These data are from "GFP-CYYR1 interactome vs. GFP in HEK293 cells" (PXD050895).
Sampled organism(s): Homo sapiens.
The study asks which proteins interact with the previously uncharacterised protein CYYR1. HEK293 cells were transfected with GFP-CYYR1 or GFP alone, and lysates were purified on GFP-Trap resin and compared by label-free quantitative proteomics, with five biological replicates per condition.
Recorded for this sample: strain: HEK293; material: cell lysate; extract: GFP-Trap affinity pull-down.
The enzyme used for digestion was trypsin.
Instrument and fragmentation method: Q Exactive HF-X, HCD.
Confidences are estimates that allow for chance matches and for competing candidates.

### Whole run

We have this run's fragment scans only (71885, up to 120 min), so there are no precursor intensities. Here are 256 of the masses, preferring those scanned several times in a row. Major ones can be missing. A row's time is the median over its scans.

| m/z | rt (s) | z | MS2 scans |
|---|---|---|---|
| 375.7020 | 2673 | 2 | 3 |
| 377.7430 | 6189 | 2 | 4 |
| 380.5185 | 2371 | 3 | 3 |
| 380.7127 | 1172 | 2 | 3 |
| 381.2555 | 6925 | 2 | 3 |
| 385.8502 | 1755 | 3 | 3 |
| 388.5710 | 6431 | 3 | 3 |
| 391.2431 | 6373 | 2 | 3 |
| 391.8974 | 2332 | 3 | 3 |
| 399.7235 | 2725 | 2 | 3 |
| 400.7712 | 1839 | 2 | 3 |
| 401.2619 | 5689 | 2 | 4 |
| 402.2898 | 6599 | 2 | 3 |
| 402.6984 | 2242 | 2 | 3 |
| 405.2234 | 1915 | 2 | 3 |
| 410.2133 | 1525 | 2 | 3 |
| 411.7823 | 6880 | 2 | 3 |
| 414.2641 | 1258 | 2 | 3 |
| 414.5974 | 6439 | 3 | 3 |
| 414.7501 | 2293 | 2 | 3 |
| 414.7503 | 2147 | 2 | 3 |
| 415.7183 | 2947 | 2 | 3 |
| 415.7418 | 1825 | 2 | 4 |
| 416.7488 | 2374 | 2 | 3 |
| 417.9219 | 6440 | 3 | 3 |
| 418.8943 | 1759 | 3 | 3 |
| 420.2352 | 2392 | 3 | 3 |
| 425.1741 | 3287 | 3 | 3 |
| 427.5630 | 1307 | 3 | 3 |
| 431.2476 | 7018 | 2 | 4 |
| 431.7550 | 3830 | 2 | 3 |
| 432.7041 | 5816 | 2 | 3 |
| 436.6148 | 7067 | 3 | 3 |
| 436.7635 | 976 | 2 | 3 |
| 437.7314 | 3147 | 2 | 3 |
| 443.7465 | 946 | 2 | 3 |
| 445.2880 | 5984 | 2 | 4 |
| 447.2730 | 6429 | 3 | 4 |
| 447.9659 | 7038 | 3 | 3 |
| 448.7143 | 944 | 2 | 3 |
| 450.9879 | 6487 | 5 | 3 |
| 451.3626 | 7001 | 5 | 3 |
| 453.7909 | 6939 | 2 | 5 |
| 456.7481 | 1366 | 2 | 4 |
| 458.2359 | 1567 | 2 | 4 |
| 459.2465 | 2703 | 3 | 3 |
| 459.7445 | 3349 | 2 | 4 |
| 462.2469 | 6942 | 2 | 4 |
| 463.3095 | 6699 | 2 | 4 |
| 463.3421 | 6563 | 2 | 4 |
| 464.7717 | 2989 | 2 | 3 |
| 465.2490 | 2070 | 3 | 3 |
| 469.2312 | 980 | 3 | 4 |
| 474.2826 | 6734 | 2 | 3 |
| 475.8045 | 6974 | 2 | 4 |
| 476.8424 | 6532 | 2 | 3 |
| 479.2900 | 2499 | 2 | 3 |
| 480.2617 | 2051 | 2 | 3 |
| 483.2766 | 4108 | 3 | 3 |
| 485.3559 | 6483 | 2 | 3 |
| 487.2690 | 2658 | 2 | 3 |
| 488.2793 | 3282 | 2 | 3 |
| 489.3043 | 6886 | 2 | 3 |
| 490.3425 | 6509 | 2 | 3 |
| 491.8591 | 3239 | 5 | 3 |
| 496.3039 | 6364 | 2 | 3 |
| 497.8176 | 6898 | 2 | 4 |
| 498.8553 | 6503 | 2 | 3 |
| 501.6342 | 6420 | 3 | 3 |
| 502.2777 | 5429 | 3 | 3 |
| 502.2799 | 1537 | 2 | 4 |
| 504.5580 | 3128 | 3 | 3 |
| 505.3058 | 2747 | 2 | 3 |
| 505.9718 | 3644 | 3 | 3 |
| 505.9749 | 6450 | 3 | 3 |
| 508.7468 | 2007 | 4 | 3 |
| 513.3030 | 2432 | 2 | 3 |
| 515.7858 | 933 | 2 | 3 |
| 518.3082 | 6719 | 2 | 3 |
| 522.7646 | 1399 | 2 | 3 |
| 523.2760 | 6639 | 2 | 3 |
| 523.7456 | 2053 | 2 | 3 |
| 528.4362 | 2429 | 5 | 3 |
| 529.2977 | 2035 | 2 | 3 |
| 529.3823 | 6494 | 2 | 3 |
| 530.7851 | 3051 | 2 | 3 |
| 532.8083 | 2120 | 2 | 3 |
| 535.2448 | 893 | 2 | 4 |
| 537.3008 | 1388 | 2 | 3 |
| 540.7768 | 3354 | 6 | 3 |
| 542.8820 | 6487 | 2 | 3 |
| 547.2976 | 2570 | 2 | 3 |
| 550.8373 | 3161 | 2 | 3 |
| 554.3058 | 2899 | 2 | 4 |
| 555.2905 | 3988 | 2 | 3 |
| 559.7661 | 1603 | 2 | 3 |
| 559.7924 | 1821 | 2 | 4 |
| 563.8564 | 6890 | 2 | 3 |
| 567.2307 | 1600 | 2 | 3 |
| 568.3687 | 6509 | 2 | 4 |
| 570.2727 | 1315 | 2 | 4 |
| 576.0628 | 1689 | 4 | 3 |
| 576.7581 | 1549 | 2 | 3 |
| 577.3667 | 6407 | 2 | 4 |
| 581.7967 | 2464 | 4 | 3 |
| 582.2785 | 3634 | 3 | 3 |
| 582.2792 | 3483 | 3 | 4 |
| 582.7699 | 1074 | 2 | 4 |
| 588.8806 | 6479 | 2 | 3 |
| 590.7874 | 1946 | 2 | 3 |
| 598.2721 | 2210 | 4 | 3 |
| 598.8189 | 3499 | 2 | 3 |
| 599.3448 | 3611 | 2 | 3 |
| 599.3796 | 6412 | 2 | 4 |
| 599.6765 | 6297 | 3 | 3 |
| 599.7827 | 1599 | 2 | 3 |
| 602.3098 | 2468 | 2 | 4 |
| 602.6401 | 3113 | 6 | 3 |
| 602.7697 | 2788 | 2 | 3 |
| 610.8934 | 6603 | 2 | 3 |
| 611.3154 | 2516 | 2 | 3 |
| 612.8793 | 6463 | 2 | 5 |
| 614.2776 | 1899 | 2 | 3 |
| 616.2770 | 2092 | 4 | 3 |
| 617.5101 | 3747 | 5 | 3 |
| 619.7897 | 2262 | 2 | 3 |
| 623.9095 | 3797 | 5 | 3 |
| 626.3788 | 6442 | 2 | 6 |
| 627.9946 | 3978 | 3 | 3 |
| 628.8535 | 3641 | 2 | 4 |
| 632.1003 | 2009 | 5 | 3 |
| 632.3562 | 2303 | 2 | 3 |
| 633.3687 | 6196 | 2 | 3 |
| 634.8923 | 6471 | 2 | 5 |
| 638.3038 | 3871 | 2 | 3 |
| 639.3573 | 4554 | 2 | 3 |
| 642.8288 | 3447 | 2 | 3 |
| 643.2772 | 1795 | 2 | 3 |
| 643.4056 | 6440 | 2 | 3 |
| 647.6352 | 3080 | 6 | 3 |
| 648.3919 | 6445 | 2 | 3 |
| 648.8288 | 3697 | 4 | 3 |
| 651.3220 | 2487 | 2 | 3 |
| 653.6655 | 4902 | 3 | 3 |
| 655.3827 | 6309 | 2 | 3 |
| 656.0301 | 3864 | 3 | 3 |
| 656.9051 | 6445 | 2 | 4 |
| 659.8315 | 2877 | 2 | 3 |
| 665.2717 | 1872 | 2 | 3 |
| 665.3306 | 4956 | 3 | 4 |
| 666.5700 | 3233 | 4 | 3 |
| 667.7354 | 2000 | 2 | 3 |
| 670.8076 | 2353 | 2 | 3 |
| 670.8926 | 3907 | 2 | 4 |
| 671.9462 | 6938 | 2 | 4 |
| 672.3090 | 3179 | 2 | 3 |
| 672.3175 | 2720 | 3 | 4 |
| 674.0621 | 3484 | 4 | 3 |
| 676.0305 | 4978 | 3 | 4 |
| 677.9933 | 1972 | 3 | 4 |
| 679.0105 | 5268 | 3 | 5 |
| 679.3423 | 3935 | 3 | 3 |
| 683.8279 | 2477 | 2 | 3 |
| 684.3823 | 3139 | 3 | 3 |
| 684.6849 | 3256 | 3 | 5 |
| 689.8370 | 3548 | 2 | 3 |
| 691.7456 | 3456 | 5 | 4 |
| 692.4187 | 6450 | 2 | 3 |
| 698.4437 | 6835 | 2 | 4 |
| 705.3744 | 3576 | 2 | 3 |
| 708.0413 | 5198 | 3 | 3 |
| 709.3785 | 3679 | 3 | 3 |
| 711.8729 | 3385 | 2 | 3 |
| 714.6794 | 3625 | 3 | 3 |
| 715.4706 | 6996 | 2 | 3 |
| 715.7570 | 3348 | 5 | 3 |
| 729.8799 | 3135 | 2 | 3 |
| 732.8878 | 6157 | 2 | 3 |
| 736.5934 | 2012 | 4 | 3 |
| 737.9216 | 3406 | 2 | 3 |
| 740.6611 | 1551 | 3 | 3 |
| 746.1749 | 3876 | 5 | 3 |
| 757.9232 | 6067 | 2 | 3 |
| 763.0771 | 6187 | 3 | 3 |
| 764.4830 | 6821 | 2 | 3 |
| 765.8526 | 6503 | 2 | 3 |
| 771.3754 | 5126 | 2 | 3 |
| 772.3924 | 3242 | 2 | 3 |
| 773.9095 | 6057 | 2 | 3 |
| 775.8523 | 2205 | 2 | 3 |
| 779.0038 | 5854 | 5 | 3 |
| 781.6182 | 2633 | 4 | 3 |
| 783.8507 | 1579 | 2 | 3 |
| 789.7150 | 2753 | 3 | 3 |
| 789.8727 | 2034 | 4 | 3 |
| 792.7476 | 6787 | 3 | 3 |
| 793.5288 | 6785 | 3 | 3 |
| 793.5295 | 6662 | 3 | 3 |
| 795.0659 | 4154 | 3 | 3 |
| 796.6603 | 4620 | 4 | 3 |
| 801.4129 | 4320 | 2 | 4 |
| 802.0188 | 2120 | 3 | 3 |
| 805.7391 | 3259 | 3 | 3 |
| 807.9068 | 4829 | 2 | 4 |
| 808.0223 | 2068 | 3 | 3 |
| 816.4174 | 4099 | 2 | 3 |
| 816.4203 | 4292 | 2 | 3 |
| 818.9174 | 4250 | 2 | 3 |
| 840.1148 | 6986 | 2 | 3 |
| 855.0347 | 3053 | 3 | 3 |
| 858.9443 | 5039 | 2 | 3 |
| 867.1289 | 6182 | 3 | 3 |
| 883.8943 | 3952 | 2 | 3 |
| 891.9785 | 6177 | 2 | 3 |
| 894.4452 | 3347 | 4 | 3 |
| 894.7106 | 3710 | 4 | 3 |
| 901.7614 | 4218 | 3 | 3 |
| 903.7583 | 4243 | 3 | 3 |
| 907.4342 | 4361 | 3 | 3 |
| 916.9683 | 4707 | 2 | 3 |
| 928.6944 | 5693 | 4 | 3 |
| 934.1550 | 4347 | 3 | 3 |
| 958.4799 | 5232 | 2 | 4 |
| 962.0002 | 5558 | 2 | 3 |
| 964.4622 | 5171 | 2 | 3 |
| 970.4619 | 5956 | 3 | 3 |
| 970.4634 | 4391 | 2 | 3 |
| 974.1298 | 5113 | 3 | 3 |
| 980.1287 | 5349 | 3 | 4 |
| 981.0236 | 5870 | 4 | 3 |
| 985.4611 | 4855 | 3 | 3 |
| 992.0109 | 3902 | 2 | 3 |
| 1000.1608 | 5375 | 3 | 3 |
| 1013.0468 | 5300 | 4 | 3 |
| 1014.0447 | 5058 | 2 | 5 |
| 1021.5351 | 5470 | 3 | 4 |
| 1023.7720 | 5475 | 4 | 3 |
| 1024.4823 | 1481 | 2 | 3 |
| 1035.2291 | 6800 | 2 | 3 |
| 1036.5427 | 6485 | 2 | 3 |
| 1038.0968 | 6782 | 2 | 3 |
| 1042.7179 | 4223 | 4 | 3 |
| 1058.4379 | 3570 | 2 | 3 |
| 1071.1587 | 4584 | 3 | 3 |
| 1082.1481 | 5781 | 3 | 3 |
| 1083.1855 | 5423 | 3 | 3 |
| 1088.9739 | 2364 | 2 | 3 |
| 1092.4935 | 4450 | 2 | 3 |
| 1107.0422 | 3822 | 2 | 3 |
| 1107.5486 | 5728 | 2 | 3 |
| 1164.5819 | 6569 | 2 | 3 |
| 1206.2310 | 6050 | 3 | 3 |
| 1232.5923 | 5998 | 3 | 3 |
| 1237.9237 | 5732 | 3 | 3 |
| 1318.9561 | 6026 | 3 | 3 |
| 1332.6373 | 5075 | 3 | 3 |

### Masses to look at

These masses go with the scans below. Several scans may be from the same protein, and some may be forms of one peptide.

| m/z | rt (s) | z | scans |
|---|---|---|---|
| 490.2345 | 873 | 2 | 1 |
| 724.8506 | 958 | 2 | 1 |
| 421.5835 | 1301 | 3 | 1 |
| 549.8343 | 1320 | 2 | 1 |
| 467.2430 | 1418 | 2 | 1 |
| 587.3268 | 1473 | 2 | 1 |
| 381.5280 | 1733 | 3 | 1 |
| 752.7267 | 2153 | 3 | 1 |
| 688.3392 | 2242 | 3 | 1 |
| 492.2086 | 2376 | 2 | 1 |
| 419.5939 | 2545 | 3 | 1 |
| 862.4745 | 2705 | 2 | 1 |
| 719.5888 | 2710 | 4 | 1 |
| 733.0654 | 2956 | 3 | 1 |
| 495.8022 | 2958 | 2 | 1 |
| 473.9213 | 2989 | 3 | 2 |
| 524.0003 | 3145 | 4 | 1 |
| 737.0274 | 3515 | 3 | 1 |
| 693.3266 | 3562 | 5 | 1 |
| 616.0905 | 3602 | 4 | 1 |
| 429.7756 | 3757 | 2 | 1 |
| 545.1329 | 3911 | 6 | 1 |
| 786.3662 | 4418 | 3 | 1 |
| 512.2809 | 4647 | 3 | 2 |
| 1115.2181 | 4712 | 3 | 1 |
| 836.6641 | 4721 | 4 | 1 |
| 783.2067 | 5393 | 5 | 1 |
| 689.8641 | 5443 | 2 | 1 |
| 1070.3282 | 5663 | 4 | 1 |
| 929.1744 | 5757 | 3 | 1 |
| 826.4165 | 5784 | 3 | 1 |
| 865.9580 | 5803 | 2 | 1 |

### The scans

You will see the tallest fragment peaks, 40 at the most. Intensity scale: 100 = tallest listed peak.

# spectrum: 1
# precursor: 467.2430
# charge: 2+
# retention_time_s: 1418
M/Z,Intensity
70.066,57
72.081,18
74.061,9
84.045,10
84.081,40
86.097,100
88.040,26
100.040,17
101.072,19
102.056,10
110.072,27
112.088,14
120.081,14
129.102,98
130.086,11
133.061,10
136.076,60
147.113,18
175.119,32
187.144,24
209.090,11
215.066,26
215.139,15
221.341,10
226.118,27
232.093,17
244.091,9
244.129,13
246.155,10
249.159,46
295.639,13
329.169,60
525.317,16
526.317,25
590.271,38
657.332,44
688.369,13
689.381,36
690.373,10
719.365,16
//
Top hit: none found

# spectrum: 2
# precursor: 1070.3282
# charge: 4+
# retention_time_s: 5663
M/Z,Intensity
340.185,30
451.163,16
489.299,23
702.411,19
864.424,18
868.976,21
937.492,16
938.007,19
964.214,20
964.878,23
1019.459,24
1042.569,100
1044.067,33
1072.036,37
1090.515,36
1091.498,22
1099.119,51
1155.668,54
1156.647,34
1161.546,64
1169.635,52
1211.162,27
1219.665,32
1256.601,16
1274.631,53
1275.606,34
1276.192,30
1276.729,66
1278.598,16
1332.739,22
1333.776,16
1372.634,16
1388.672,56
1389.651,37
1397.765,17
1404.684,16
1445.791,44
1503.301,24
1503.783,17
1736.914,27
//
Top hit: GKEIDFDDVAAINPELLQLLPLHPKDNLPLQENVTIQK 0.90
Protein: Kinesin-like protein KIF2C (KIF2C, Q99661)
Matched peaks: 340.19 (internal PEL) | 489.30 (y4) | 702.41 (y6) | 864.42 (b16^2) | 868.98 (y15^2) | 937.49 (y16^2) | 964.21 (y25^3) | 1019.46 (b9) | 1042.57 (y18^2) | 1090.52 (b10) | 1099.12 (y19^2) | 1155.67 (y20^2) | 1161.55 (b11) | 1169.64 (y10) | 1211.16 (y21-17^2) | 1256.60 (b12-18) | 1274.63 (b12) | 1388.67 (b13)

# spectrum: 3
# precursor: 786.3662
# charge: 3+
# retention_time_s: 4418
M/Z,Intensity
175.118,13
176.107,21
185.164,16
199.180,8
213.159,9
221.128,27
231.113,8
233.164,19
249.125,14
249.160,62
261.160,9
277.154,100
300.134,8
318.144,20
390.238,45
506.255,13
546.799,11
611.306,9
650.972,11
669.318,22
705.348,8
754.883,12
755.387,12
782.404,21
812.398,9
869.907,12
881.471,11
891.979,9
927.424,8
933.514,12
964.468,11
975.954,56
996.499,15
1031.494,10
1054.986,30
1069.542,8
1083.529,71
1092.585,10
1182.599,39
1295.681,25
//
Top hit: FTSAPDDDVAMDEPFLQFRR 0.90
Protein: FERM domain-containing protein 8 (FRMD8, Q9BZ67) (or a close relative)
Matched peaks: 175.12 (y1) | 221.13 (a2) | 231.11 (b2-18) | 249.13 (b2) | 318.14 (b3-18) | 546.80 (y8^2) | 705.35 (y11^2) | 754.88 (y12^2) | 755.39 (y12^2+i) | 812.40 (y13^2) | 869.91 (y14^2) | 927.42 (y15^2) | 975.95 (y16^2) | 1054.99 (y18^2) | 1092.59 (y8)
Probably co-isolated: LYLVSDVLYNSSAK (2+, m/z 786.42): 277.15 (b2) | 390.24 (b3) | 506.26 (y5) | 669.32 (y6) | 782.40 (y7) | 881.47 (y8) | 996.50 (y9) | 1083.53 (y10) | 1182.60 (y11) | 1295.68 (y12)

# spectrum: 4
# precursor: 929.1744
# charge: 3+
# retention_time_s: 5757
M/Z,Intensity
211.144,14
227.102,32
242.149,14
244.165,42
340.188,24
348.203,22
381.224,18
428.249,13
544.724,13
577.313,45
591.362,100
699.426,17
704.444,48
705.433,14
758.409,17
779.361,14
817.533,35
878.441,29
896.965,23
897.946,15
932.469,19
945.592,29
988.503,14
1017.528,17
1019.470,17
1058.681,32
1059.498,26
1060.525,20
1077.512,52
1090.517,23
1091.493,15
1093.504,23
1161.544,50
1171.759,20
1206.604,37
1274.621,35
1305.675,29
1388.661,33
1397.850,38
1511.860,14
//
Compared with scan 2, this peptide measures about 1492.78 Da lighter. Recurring here: scan 2's b9, b10, b11, b12 and b13.
Top hit: GKEIDFDDVAAINPELLQLLPLHPK 0.99
Protein: Kinesin-like protein KIF2C (KIF2C, Q99661)
Matched peaks: 211.14 (internal LP) | 227.10 (internal PE) | 242.15 (internal LQ) | 244.17 (y2) | 340.19 (internal PEL) | 348.20 (internal PLH) | 381.22 (y3) | 428.25 (b4) | 591.36 (y5) | 699.43 (y12^2) | 704.44 (y6) | 817.53 (y7) | 945.59 (y8) | 1019.47 (b9) | 1058.68 (y9) | 1090.52 (b10) | 1161.54 (b11) | 1171.76 (y10) | 1274.62 (b12) | 1388.66 (b13) | 1397.85 (y12)

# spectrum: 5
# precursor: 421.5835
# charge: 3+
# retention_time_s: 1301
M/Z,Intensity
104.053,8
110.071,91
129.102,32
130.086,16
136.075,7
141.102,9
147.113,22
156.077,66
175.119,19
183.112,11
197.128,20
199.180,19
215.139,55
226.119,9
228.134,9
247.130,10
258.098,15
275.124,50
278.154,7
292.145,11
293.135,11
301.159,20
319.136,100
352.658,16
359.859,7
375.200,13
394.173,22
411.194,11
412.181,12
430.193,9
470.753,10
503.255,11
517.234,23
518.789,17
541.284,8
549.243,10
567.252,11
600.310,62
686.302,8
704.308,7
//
Top hit: ILPNYHHLKK 0.60; anything else 0.40
Protein: Dynactin subunit 6 (DCTN6, O00399), if the peptide is right
Matched peaks: 110.07 (imm. H) | 129.10 (y1-18) | 130.09 (y1-17) | 136.08 (imm. Y) | 147.11 (y1) | 199.18 (a2) | 518.79 (y8^2)

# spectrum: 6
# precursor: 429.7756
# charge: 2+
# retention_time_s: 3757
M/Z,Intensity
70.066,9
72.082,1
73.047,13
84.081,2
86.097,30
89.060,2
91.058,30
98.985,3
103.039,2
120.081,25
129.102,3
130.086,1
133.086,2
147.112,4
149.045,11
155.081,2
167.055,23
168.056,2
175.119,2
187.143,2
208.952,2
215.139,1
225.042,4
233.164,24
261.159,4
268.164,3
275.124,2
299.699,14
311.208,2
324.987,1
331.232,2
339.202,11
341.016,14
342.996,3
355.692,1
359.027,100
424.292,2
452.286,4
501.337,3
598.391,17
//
Top hit: LFPGLAIK 0.99
Protein: Kinesin-like protein KIF2C (KIF2C, Q99661)
Matched peaks: 70.07 (imm. P) | 84.08 (imm. K-17) | 86.10 (imm. L/I) | 120.08 (imm. F) | 129.10 (y1-18) | 130.09 (y1-17) | 147.11 (y1) | 233.16 (a2) | 261.16 (b2) | 268.16 (internal PGL) | 299.70 (y6^2) | 331.23 (y3) | 339.20 (internal PGLA) | 452.29 (internal PGLAI) | 501.34 (y5) | 598.39 (y6)

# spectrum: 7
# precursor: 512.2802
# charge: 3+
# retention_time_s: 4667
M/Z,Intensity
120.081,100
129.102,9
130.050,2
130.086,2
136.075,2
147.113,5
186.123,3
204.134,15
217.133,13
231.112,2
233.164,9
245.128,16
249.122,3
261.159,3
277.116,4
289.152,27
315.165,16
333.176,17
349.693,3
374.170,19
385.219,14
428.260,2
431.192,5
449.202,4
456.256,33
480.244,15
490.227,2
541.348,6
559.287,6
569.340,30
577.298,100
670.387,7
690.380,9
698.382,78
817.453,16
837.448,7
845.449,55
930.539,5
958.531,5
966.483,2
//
Top hit: RIDALEFLPFEGK 0.99
Protein: tRNA (guanine(10)-N(2))-methyltransferase TRMT11 (TRMT11, Q7Z4G4)
Matched peaks: 120.08 (imm. F) | 129.10 (y1-18) | 130.09 (y1-17) | 147.11 (y1) | 186.12 (y2-18) | 204.13 (y2) | 217.13 (internal PF-28) | 233.16 (internal FL-28) | 245.13 (internal PF) | 249.12 (internal EF-28) | 261.16 (internal FL) | 277.12 (internal EF) | 289.15 (y5^2) | 315.17 (y3-18) | 333.18 (y3) | 349.69 (b6^2) | 374.17 (internal PFE) | 385.22 (b3) | 428.26 (a4) | 431.19 (internal PFEG) | 456.26 (b4) | 480.24 (y4) | 541.35 (a5) | 559.29 (y5-18) | 569.34 (b5) | 577.30 (y5) | 670.39 (a6) | 690.38 (y6) | 698.38 (b6) | 817.45 (a7) | 837.45 (y7) | 845.45 (b7) | 930.54 (a8) | 958.53 (b8) | 966.48 (y8)

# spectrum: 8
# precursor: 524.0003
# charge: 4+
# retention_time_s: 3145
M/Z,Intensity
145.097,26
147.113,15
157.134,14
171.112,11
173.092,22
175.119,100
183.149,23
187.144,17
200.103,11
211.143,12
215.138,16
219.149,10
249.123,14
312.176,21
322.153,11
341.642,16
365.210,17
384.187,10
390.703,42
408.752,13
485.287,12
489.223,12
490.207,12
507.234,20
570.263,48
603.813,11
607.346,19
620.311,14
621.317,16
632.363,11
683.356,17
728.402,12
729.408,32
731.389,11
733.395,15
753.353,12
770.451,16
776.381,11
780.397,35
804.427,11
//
Top hit: ATLECHPLTMTDPIEEHR 0.90
Protein: Kinesin-like protein KIF2C (KIF2C, Q99661)
Matched peaks: 145.10 (a2) | 173.09 (b2) | 175.12 (y1) | 183.15 (internal PL-28) | 187.14 (internal TL-28) | 211.14 (internal PL) | 215.14 (internal TL) | 312.18 (y2) | 390.70 (y6^2) | 570.26 (y4) | 753.35 (b14-18^2) | 780.40 (y6)

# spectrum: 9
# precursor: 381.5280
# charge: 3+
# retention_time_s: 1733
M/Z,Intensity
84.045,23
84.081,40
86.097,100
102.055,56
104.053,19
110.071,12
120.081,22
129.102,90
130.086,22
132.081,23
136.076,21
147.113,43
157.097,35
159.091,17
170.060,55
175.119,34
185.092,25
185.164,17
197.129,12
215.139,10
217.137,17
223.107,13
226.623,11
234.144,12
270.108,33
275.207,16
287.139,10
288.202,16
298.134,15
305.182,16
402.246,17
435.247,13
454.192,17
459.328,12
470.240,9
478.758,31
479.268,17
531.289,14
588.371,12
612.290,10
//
Top hit: WRGPDENIR 0.99
Protein: tRNA (guanine(10)-N(2))-methyltransferase TRMT11 (TRMT11, Q7Z4G4)
Matched peaks: 84.05 (imm. E-18) | 86.10 (imm. L/I) | 102.06 (imm. E) | 159.09 (imm. W) | 175.12 (y1) | 270.11 (internal GPD) | 288.20 (y2) | 298.13 (b5-17^2) | 402.25 (y3) | 470.24 (y8-17^2) | 531.29 (y4) | 612.29 (b5)

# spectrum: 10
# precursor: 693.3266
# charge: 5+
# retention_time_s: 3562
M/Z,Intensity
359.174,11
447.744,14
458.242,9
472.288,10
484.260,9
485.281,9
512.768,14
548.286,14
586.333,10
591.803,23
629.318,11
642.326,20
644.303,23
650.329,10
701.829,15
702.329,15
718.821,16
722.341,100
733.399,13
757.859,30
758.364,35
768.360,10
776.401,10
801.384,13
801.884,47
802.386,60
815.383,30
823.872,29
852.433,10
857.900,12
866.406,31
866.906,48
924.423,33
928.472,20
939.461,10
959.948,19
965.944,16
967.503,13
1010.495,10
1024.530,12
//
Top hit: GLTEGLHGFHVHEFGDNTAGCTSAGPHFNPLSR 0.90
Protein: Superoxide dismutase [Cu-Zn] (SOD1, P00441)
Matched peaks: 472.29 (y4) | 484.26 (y8^2) | 512.77 (y9^2) | 548.29 (y10^2) | 586.33 (y5) | 591.80 (y11^2) | 642.33 (y12^2) | 722.34 (y14^2) | 733.40 (y6) | 757.86 (y15^2) | 758.36 (y15^2+i) | 866.41 (prec^4) | 924.42 (b17^2) | 965.94 (b18-18^2) | 967.50 (y8) | 1024.53 (y9)

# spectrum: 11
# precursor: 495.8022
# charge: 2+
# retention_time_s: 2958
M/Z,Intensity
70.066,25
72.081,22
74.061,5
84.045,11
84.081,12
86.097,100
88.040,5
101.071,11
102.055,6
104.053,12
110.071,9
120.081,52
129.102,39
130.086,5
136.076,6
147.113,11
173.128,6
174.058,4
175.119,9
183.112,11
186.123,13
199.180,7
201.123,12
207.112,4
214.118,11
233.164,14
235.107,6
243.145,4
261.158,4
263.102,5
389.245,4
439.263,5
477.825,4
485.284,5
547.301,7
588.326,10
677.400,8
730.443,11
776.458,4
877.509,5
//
Top hit: LFDLLNKK 0.99
Protein: Kinesin-like protein KIF2C (KIF2C, Q99661)
Matched peaks: 84.08 (imm. K-17) | 86.10 (imm. L/I) | 88.04 (imm. D) | 120.08 (imm. F) | 129.10 (y1-18) | 130.09 (y1-17) | 147.11 (y1) | 233.16 (a2) | 235.11 (internal FD-28) | 243.15 (b2-18) | 261.16 (b2) | 263.10 (internal FD) | 389.25 (y3) | 439.26 (y7^2) | 730.44 (y6) | 877.51 (y7)

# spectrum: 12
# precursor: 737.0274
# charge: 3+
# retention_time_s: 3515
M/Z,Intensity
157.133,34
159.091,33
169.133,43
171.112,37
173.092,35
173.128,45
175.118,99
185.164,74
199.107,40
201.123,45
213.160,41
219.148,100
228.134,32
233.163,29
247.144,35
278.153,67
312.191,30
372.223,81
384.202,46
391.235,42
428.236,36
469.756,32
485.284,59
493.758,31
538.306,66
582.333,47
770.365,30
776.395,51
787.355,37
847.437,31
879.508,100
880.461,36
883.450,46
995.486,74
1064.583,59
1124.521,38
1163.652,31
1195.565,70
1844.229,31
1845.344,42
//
Top hit: FVHEKEIMAEDDQVFLMK 0.99
Protein: Cytoplasmic dynein 1 light intermediate chain 1 (DYNC1LI1, Q9Y6G9)
Matched peaks: 219.15 (a2) | 247.14 (b2) | 278.15 (y2) | 384.20 (b3) | 391.24 (y3) | 538.31 (y4) | 880.46 (y7) | 995.49 (y8) | 1124.52 (y9) | 1195.57 (y10)

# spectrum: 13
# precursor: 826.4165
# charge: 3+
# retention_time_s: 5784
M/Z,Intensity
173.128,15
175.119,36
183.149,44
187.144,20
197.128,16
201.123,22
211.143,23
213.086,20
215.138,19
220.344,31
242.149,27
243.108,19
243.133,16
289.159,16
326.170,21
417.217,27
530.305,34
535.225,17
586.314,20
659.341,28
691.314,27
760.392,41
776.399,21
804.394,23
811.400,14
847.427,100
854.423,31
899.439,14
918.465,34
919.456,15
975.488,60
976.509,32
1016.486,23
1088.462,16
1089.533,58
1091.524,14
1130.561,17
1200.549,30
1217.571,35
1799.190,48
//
Top hit: WGYQGVIETLLQNGASTEIQNR 0.99
Protein: Ankyrin repeat domain-containing protein 27 (ANKRD27, Q96NW4)
Matched peaks: 175.12 (y1) | 187.14 (internal TL-28) | 197.13 (internal TL-18) | 215.14 (internal TL) | 242.15 (internal LQ) | 243.11 (internal QN) | 243.13 (internal IE) | 289.16 (y2) | 417.22 (y3) | 530.31 (y4) | 535.23 (b4) | 659.34 (y5) | 691.31 (b6) | 760.39 (y6) | 776.40 (a7) | 804.39 (b7) | 847.43 (y7) | 918.47 (y8) | 975.49 (y9) | 1016.49 (b9-18) | 1089.53 (y10) | 1130.56 (b10-17) | 1200.55 (y11-17) | 1217.57 (y11)

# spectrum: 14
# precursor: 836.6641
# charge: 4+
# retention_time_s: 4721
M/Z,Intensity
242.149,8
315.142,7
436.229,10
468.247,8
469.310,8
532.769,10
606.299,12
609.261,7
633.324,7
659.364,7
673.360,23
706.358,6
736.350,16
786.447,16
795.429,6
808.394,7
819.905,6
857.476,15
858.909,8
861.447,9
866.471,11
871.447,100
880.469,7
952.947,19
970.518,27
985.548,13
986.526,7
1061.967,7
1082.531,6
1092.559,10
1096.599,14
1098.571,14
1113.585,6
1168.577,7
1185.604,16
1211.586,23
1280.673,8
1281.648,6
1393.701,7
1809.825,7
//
Top hit: KLNIPADQVELSMGMSADFQHAVEVGSTNVR 0.60; anything else 0.40
Protein: Pyridoxal phosphate homeostasis protein (PLPBP, O94903), if the peptide is right
Matched peaks: 469.31 (b4) | 633.32 (y6) | 858.91 (y16^2) | 861.45 (y8) | 880.47 (b8) | 952.95 (y18^2) | 1061.97 (y20^2) | 1168.58 (y11)

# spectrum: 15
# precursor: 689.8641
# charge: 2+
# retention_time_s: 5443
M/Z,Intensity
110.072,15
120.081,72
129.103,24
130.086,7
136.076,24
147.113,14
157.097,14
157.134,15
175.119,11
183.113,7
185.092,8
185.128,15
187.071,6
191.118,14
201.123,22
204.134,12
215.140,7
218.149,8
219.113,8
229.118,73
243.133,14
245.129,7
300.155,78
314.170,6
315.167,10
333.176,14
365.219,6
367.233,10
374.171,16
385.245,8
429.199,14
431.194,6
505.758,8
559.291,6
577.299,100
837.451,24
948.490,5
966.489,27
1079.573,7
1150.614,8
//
Against scan 7, this peptide measures about 156.11 Da lighter. The peaks in common include scan 7's y1, y2, y3, y5, y7 and y8. Moved by the same mass: that scan's b3 to 229.12 (b2 here), b4 to 300.16 (b3 here).
Top hit: IDALEFLPFEGK 0.99
Protein: tRNA (guanine(10)-N(2))-methyltransferase TRMT11 (TRMT11, Q7Z4G4)
Matched peaks: 120.08 (imm. F) | 129.10 (y1-18) | 130.09 (y1-17) | 147.11 (y1) | 157.13 (internal AL-28) | 185.13 (internal AL) | 187.07 (internal DA) | 201.12 (a2) | 204.13 (y2) | 215.14 (internal LE-28) | 229.12 (b2) | 243.13 (internal LE) | 245.13 (internal PF) | 300.16 (b3) | 314.17 (internal ALE) | 315.17 (y3-18) | 333.18 (y3) | 374.17 (internal PFE) | 429.20 (internal DALE) | 431.19 (internal PFEG) | 559.29 (y5-18) | 577.30 (y5) | 837.45 (y7) | 948.49 (y8-18) | 966.49 (y8) | 1079.57 (y9) | 1150.61 (y10)

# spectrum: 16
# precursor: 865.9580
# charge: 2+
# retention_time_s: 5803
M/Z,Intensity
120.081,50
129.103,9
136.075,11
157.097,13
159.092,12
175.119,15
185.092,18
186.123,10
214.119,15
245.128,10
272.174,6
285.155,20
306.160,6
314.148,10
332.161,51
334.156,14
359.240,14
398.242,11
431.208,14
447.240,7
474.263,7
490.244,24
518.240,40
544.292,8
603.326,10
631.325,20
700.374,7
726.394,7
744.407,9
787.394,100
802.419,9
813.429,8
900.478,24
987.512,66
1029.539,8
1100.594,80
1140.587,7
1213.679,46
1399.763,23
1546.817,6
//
Top hit: SPFWILSIPSEDIAR 0.99
Protein: tRNA (guanine(10)-N(2))-methyltransferase TRMT11 (TRMT11, Q7Z4G4)
Matched peaks: 120.08 (imm. F) | 157.10 (a2) | 159.09 (imm. W) | 175.12 (y1) | 185.09 (b2) | 245.13 (internal PF) | 306.16 (internal FW-28) | 314.15 (b3-18) | 332.16 (b3) | 334.16 (internal FW) | 359.24 (y3) | 431.21 (internal PFW) | 447.24 (internal FWI) | 474.26 (y4) | 490.24 (a4) | 518.24 (b4) | 544.29 (internal PFWI) | 603.33 (a5) | 631.33 (b5) | 726.39 (b6-18) | 744.41 (b6) | 787.39 (y7) | 813.43 (b7-18) | 900.48 (y8) | 987.51 (y9) | 1100.59 (y10) | 1213.68 (y11) | 1399.76 (y12) | 1546.82 (y13)

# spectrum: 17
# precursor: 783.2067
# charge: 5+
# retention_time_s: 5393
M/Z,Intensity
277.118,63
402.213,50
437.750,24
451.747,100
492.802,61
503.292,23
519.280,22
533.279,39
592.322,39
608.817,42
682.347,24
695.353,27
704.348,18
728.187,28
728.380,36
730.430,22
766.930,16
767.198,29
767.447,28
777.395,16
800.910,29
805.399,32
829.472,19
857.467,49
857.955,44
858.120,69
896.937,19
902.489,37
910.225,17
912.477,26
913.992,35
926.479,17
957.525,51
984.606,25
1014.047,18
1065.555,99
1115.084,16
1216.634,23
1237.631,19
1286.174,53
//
Top hit: FEPPLFHPNVYPSGTVCLSILEEDKDWRPAITIK 0.90
Protein: SUMO-conjugating enzyme UBC9 (UBE2I, P63279)
Matched peaks: 277.12 (b2) | 492.80 (y8^2) | 592.32 (internal PPLFH) | 800.91 (y13^2) | 857.47 (y14^2) | 913.99 (y15^2) | 957.53 (y16^2) | 984.61 (y8) | 1014.05 (y17^2) | 1065.56 (y18^2) | 1115.08 (y19^2) | 1237.63 (y22^2) | 1286.17 (y23^2)

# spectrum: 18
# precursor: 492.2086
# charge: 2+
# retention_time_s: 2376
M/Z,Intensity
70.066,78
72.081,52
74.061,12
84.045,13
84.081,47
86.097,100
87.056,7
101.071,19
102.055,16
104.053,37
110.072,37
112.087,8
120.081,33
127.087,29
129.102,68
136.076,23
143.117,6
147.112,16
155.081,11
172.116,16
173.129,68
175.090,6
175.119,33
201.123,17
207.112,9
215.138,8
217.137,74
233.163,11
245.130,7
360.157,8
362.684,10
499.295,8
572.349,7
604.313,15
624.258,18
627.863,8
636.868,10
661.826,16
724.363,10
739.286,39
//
Top hit: MIDMGSACR 0.90
Protein: Kinesin-like protein KIF2C (KIF2C, Q99661)
Matched peaks: 86.10 (imm. L/I) | 104.05 (imm. M) | 112.09 (imm. R-17) | 175.12 (y1) | 217.14 (a2) | 245.13 (b2) | 360.16 (b3) | 624.26 (y6) | 739.29 (y7)

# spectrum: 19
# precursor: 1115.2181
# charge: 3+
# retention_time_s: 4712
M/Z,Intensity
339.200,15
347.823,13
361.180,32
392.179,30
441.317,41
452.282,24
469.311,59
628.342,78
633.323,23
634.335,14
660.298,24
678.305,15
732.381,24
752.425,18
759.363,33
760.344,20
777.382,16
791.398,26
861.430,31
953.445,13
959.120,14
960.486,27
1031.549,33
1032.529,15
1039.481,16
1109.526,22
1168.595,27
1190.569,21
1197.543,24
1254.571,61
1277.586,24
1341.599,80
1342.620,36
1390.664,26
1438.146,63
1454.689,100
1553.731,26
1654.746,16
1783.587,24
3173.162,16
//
Top hit: KLNIPADQVELSMGMSADFQHAVEVGSTNVR 0.60; anything else 0.40
Protein: Pyridoxal phosphate homeostasis protein (PLPBP, O94903), if the peptide is right
Matched peaks: 339.20 (b3-17) | 441.32 (a4) | 452.28 (b4-17) | 469.31 (b4) | 633.32 (y6) | 732.38 (y7) | 752.43 (b7) | 861.43 (y8) | 960.49 (y9) | 1031.55 (y10) | 1109.53 (prec-17^3) | 1168.60 (y11) | 1438.15 (y27^2)

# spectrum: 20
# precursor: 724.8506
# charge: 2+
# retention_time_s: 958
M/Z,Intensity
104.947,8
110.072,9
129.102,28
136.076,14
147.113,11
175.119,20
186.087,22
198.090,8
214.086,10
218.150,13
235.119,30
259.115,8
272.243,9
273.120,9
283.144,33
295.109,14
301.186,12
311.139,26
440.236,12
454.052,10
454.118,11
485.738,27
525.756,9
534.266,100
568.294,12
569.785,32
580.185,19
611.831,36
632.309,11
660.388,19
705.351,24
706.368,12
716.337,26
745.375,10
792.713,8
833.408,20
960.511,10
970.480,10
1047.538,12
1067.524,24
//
Top hit: ANSESSKDGLNQAK 0.99
Protein: Wings apart-like protein homolog (WAPL, Q7Z5K2)
Matched peaks: 129.10 (y1-18) | 147.11 (y1) | 186.09 (b2) | 218.15 (y2) | 273.12 (b3) | 632.31 (y12^2) | 716.34 (prec-17^2) | 745.38 (y7) | 960.51 (y9) | 1047.54 (y10)

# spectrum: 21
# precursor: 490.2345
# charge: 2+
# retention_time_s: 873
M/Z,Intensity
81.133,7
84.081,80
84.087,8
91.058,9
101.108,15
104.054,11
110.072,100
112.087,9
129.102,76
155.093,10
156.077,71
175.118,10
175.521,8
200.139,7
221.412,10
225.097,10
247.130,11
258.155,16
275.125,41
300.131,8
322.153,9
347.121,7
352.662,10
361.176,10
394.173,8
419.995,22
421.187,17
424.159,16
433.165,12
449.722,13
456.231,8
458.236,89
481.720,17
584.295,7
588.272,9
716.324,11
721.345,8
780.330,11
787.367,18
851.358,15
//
Top hit: KAQNSEM(ox)R 0.90
Protein: Kinesin-like protein KIF2C (KIF2C, Q99661)
Matched peaks: 84.08 (imm. K-17) | 101.11 (a1) | 104.05 (imm. M) | 112.09 (imm. R-17) | 175.12 (y1) | 200.14 (b2) | 258.16 (y2-64) | 322.15 (y2) | 394.17 (b7-18^2) | 458.24 (prec-64^2) | 481.72 (prec-17^2) | 588.27 (y5-64) | 780.33 (y6) | 787.37 (y7-64) | 851.36 (y7)

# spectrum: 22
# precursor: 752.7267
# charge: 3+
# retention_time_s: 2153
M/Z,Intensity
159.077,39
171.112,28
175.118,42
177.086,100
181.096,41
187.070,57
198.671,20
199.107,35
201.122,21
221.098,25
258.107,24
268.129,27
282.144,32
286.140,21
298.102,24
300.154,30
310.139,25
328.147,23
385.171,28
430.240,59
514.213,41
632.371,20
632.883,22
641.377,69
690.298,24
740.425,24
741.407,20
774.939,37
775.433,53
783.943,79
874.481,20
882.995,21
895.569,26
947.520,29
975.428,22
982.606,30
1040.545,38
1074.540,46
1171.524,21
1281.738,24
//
Top hit: ITRKPVTVSPTTPTSPTEGEAS 0.90
Protein: Cytoplasmic dynein 1 light intermediate chain 1 (DYNC1LI1, Q9Y6G9)
Matched peaks: 159.08 (y2-18) | 171.11 (internal PT-28) | 177.09 (y2) | 181.10 (internal PT-18) | 187.07 (internal EG) | 199.11 (internal PT) | 201.12 (internal VT) | 258.11 (internal GEA) | 268.13 (internal SPT-18) | 282.14 (internal PTT-18) | 286.14 (internal SPT) | 300.15 (internal PTT) | 310.14 (internal PTE-18) | 328.15 (internal PTE) | 385.17 (internal PTEG) | 514.21 (internal PTEGE) | 632.37 (b12-18^2) | 641.38 (b12^2) | 690.30 (y7) | 740.43 (b14^2) | 774.94 (b15-18^2) | 775.43 (b15-17^2) | 783.94 (b15^2) | 874.48 (b17-17^2) | 883.00 (b17^2) | 895.57 (b8) | 947.52 (b18^2) | 975.43 (y10) | 982.61 (b9) | 1040.55 (b20^2) | 1281.74 (b12)

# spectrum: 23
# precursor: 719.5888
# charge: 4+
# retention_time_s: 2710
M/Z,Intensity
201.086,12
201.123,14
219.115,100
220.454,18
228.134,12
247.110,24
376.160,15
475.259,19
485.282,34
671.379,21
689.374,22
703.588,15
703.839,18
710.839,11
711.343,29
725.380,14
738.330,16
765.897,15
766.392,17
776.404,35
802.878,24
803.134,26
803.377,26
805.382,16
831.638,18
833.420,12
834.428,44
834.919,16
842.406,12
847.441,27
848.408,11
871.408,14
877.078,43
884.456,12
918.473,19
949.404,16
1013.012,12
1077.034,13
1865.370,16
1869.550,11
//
Top hit: M(ox)VSEEMEEQVHSIRGSSSANPVNSVR 0.55; MVSEEM(ox)EEQVHSIRGSSSANPVNSVR 0.05; anything else 0.40
Same sequence; the site is what is uncertain.
Protein: Kinesin-like protein KIF2C (KIF2C, Q99661), if the peptide is right
Matched peaks for the leading candidate: 219.12 (a2) | 247.11 (b2) | 475.26 (y4) | 671.38 (y6) | 703.59 (prec-64^4) | 703.84 (prec-64^4+i) | 765.90 (y15^2) | 766.39 (y15^2+i) | 834.43 (y16^2) | 877.08 (y24^3) | 1077.03 (y20^2)

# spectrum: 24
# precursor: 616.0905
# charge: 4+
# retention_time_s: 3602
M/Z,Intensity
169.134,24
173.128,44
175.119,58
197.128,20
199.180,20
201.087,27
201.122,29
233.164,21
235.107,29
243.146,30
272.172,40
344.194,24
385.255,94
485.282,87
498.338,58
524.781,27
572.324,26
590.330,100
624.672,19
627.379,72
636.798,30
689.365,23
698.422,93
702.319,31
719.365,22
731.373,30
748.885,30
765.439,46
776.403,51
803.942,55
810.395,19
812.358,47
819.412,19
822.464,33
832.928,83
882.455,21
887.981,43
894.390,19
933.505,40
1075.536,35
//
Top hit: KQFSVPPAPTRPSCPAVAEIPLR 0.90
Protein: Kinesin-like protein KIF2C (KIF2C, Q99661)
Matched peaks: 169.13 (internal VP-28) | 175.12 (y1) | 197.13 (internal VP) | 201.09 (internal AE) | 235.11 (internal FS) | 344.19 (b6^2) | 385.26 (y3) | 498.34 (y4) | 572.32 (b5-18) | 590.33 (b5) | 624.67 (y18^3) | 627.38 (y5) | 698.42 (y6) | 748.89 (b14^2) | 803.94 (y15^2) | 832.93 (b16^2) | 882.46 (b17^2) | 887.98 (y17^2)

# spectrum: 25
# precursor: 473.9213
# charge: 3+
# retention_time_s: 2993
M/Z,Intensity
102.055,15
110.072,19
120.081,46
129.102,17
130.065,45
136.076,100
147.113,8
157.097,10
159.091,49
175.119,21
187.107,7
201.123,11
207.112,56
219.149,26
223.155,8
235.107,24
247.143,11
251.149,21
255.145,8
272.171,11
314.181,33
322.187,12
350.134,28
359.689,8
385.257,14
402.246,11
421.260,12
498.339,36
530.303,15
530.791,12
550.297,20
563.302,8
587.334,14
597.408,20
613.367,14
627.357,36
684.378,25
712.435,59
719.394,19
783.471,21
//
Top hit: HLAVEWGPQNIR 0.99
Protein: Peroxisomal 2,4-dienoyl-CoA reductase [(3E)-enoyl-CoA-producing] (DECR2, Q9NUI1)
Matched peaks: 102.06 (imm. E) | 110.07 (imm. H) | 159.09 (imm. W) | 175.12 (y1) | 223.16 (a2) | 251.15 (b2) | 314.18 (y5^2) | 322.19 (b3) | 359.69 (b6-18^2) | 402.25 (y3) | 530.30 (y4) | 550.30 (b5) | 627.36 (y5) | 684.38 (y6)
Probably co-isolated: YADVIIPR (2+, m/z 473.77): 235.11 (b2) | 272.17 (y2) | 350.13 (b3) | 385.26 (y3) | 498.34 (y4) | 597.41 (y5) | 712.44 (y6) | 783.47 (y7)

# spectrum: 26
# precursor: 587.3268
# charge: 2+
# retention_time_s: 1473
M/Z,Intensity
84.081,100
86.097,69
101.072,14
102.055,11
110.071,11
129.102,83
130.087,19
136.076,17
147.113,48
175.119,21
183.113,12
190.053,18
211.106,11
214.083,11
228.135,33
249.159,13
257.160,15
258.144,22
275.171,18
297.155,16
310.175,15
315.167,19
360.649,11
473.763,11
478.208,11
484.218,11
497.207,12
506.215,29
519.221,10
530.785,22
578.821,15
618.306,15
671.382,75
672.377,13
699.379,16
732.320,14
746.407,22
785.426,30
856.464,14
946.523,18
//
Top hit: LNSIKDVEQK 0.99
Protein: ATP-binding cassette sub-family E member 1 (ABCE1, P61221)
Matched peaks: 84.08 (imm. K-17) | 86.10 (imm. L/I) | 101.07 (imm. Q) | 102.06 (imm. E) | 129.10 (y1-18) | 130.09 (y1-17) | 147.11 (y1) | 211.11 (b2-17) | 228.14 (b2) | 257.16 (y2-18) | 258.14 (y2-17) | 275.17 (y2) | 297.16 (b3-18) | 315.17 (b3) | 473.76 (y8^2) | 530.79 (y9^2) | 578.82 (prec-17^2) | 618.31 (y5) | 746.41 (y6) | 946.52 (y8)

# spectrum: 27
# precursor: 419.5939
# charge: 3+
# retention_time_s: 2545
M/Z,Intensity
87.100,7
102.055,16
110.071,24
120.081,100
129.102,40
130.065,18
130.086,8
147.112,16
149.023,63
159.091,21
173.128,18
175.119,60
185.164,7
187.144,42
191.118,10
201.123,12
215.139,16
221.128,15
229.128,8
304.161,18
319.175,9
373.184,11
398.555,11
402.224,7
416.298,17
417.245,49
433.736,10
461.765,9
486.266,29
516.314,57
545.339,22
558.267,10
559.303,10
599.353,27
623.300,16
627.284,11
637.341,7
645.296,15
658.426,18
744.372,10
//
Top hit: LFPGLAIKIQ(deam)R 0.98
Protein: Kinesin-like protein KIF2C (KIF2C, Q99661)
Matched peaks: 120.08 (imm. F) | 175.12 (y1) | 304.16 (y2) | 417.25 (y3) | 545.34 (y4) | 599.35 (b6) | 658.43 (y5)

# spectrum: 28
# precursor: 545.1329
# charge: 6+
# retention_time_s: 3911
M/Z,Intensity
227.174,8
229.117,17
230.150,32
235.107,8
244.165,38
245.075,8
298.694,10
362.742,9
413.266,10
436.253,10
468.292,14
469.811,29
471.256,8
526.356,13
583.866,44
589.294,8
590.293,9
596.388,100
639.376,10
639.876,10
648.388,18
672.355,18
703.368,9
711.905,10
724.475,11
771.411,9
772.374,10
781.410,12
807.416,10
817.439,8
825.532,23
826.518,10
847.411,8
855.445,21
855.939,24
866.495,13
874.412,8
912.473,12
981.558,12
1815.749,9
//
Top hit: IGILHENFQTLKAEDNFEDIITKPPVRK 0.90
Protein: Cytoplasmic dynein 1 light intermediate chain 1 (DYNC1LI1, Q9Y6G9)
Matched peaks: 227.17 (internal IL) | 229.12 (internal DI) | 230.15 (internal TK) | 245.08 (internal ED) | 298.69 (y5^2) | 362.74 (y6^2) | 413.27 (y7^2) | 469.81 (y8^2) | 526.36 (y9^2) | 583.87 (y10^2) | 596.39 (y5) | 639.38 (y11-18^2) | 639.88 (y11-17^2) | 648.39 (y11^2) | 724.48 (y6) | 825.53 (y7) | 855.45 (b15^2) | 855.94 (b15^2+i) | 912.47 (b16^2)

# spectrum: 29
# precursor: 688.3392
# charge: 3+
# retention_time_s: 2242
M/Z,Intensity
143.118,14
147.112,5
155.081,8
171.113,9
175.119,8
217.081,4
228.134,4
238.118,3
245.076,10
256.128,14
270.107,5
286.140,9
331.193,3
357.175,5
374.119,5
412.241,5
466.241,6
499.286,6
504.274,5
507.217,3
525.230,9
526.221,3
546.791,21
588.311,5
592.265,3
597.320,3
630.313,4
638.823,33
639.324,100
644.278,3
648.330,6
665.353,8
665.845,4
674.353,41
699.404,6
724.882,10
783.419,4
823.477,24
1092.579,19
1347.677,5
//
Top hit: GLDEEATPGTPGDPARPPASK 0.90
Protein: Cytoplasmic tRNA 2-thiolation protein 1 (CTU1, Q7Z7A3)
Matched peaks: 143.12 (a2) | 147.11 (y1) | 155.08 (internal PG) | 171.11 (b2) | 217.08 (internal DE-28) | 238.12 (internal TPG-18) | 245.08 (internal DE) | 256.13 (internal TPG) | 270.11 (internal PGD) | 286.14 (b3) | 357.18 (internal TPGT) | 374.12 (internal DEE) | 412.24 (y8^2) | 499.29 (y5) | 525.23 (internal PGTPGD) | 546.79 (y11^2) | 588.31 (y12-18^2) | 597.32 (y12^2) | 665.35 (y14-18^2) | 665.85 (y14-17^2) | 674.35 (y14^2) | 724.88 (y15^2) | 823.48 (y8) | 1092.58 (y11)

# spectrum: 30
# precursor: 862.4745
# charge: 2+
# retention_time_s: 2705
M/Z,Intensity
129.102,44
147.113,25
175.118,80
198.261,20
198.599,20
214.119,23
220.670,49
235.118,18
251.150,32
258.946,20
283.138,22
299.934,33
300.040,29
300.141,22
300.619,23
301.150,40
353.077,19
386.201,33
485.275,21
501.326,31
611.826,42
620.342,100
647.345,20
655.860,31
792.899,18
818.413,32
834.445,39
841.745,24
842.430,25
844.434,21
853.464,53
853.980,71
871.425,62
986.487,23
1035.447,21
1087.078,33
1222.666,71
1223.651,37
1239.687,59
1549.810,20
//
Top hit: VNSLAPGPISGTEGLRR 0.90
Protein: Peroxisomal 2,4-dienoyl-CoA reductase [(3E)-enoyl-CoA-producing] (DECR2, Q9NUI1)
Matched peaks: 175.12 (y1) | 214.12 (b2) | 283.14 (b3-18) | 301.15 (b3) | 386.20 (internal NSLA) | 485.28 (b5) | 501.33 (y4) | 611.83 (y12-17^2) | 620.34 (y12^2) | 647.35 (y13-17^2) | 655.86 (y13^2) | 853.46 (prec-18^2) | 853.98 (prec-17^2) | 1222.67 (y12-17) | 1223.65 (b13) | 1239.69 (y12) | 1549.81 (b16)

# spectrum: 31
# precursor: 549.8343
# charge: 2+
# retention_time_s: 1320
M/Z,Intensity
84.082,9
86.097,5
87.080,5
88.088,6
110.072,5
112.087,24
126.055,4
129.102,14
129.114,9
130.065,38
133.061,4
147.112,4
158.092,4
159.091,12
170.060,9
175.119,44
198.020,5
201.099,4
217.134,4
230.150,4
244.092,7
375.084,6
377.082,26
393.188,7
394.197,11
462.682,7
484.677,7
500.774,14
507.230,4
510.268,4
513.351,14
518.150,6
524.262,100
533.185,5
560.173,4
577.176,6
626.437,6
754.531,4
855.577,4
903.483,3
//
Top hit: DQTKIPIKR 0.99
Protein: Melanoma-associated antigen D2 (MAGED2, Q9UNF1) (or a close relative)
Matched peaks: 84.08 (imm. K-17) | 86.10 (imm. L/I) | 112.09 (imm. R-17) | 129.11 (imm. R) | 158.09 (y1-17) | 175.12 (y1) | 244.09 (b2) | 513.35 (y4) | 626.44 (y5) | 754.53 (y6) | 855.58 (y7)

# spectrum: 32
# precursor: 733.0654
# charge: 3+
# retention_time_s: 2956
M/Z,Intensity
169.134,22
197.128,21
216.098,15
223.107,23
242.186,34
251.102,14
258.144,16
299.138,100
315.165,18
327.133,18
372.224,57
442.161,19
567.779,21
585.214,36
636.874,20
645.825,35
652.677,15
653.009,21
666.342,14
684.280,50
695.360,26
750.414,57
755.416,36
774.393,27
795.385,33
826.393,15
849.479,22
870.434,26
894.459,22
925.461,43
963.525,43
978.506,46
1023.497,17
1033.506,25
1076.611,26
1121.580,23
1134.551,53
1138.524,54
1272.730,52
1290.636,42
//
Top hit: LKPDEGGEVPVLNVSYKPQK 0.90
Protein: ATP-binding cassette sub-family E member 1 (ABCE1, P61221)
Matched peaks: 242.19 (b2) | 258.14 (y2-17) | 372.22 (y3) | 585.21 (internal PDEGGE) | 636.87 (y11^2) | 652.68 (y18^3) | 653.01 (y18^3+i) | 666.34 (b13-17^2) | 750.41 (y6) | 826.39 (b8) | 849.48 (y7) | 925.46 (b9) | 963.53 (y8) | 978.51 (y18^2) | 1076.61 (y9) | 1121.58 (b11) | 1272.73 (y11)
Probably co-isolated: YYDEVEAEGYVK (2+, m/z 732.83): 327.13 (b2) | 442.16 (b3) | 795.39 (y7) | 894.46 (y8) | 1023.50 (y9) | 1138.52 (y10)

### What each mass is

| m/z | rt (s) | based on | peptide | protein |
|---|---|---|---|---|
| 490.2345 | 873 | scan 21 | KAQNSEM(ox)R | KIF2C |
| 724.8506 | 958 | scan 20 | ANSESSKDGLNQAK | WAPL |
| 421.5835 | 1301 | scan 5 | ILPNYHHLKK (uncertain) | DCTN6, if the peptide is right |
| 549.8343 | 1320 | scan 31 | DQTKIPIKR | MAGED2 (or a close relative) |
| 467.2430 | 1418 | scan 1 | unlabelled | - |
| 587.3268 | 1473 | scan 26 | LNSIKDVEQK | ABCE1 |
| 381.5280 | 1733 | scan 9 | WRGPDENIR | TRMT11 |
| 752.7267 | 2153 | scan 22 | ITRKPVTVSPTTPTSPTEGEAS | DYNC1LI1 |
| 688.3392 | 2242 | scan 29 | GLDEEATPGTPGDPARPPASK | CTU1 |
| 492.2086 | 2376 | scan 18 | MIDMGSACR | KIF2C |
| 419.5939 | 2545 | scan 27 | LFPGLAIKIQ(deam)R | KIF2C |
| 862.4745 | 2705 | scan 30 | VNSLAPGPISGTEGLRR | DECR2 |
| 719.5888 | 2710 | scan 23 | M(ox)VSEEMEEQVHSIRGSSSANPVNSVR (uncertain) | KIF2C, if the peptide is right |
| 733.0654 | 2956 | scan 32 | LKPDEGGEVPVLNVSYKPQK | ABCE1 |
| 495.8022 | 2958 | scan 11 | LFDLLNKK | KIF2C |
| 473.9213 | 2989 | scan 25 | HLAVEWGPQNIR | DECR2 |
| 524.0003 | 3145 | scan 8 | ATLECHPLTMTDPIEEHR | KIF2C |
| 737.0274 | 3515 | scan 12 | FVHEKEIMAEDDQVFLMK | DYNC1LI1 |
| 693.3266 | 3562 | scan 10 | GLTEGLHGFHVHEFGDNTAGCTSAGPHFNPLSR | SOD1 |
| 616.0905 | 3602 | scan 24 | KQFSVPPAPTRPSCPAVAEIPLR | KIF2C |
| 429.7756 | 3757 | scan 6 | LFPGLAIK | KIF2C |
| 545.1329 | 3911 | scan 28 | IGILHENFQTLKAEDNFEDIITKPPVRK | DYNC1LI1 |
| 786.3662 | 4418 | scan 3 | FTSAPDDDVAMDEPFLQFRR | FRMD8 (or a close relative) |
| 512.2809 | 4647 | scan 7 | RIDALEFLPFEGK | TRMT11 |
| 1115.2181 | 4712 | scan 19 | KLNIPADQVELSMGMSADFQHAVEVGSTNVR (uncertain) | PLPBP, if the peptide is right |
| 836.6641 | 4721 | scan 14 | KLNIPADQVELSMGMSADFQHAVEVGSTNVR (uncertain) | PLPBP, if the peptide is right |
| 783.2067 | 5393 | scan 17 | FEPPLFHPNVYPSGTVCLSILEEDKDWRPAITIK | UBE2I |
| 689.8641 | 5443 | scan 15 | IDALEFLPFEGK | TRMT11 |
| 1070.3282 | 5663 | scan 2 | GKEIDFDDVAAINPELLQLLPLHPKDNLPLQENVTIQK | KIF2C |
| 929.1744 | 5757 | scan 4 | GKEIDFDDVAAINPELLQLLPLHPK | KIF2C |
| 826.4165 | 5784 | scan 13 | WGYQGVIETLLQNGASTEIQNR | ANKRD27 |
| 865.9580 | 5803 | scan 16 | SPFWILSIPSEDIAR | TRMT11 |

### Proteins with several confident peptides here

- Scans 2, 4, 6, 8, 11, 18, 21, 24 and 27: 9 peptides of Kinesin-like protein KIF2C (KIF2C, Q99661). These scans cover residues 11-21, 53-90, 141-163, 209-216, 241-258, 409-416 and 448-456 of its 725 residues. Scan 23 may belong here too.
- Scans 7, 9, 15 and 16: 4 peptides of tRNA (guanine(10)-N(2))-methyltransferase TRMT11 (TRMT11, Q7Z4G4). These scans cover residues 47-61, 127-139 and 263-271 of its 463 residues.
- Scans 12, 22 and 28: 3 peptides of Cytoplasmic dynein 1 light intermediate chain 1 (DYNC1LI1, Q9Y6G9). These scans cover residues 333-378 and 502-523 of its 523 residues.
- Scans 25 and 30: 2 peptides of Peroxisomal 2,4-dienoyl-CoA reductase [(3E)-enoyl-CoA-producing] (DECR2, Q9NUI1). These scans cover residues 191-219 of its 292 residues.
- Scans 26 and 32: 2 peptides of ATP-binding cassette sub-family E member 1 (ABCE1, P61221). These scans cover residues 396-415 and 580-589 of its 599 residues.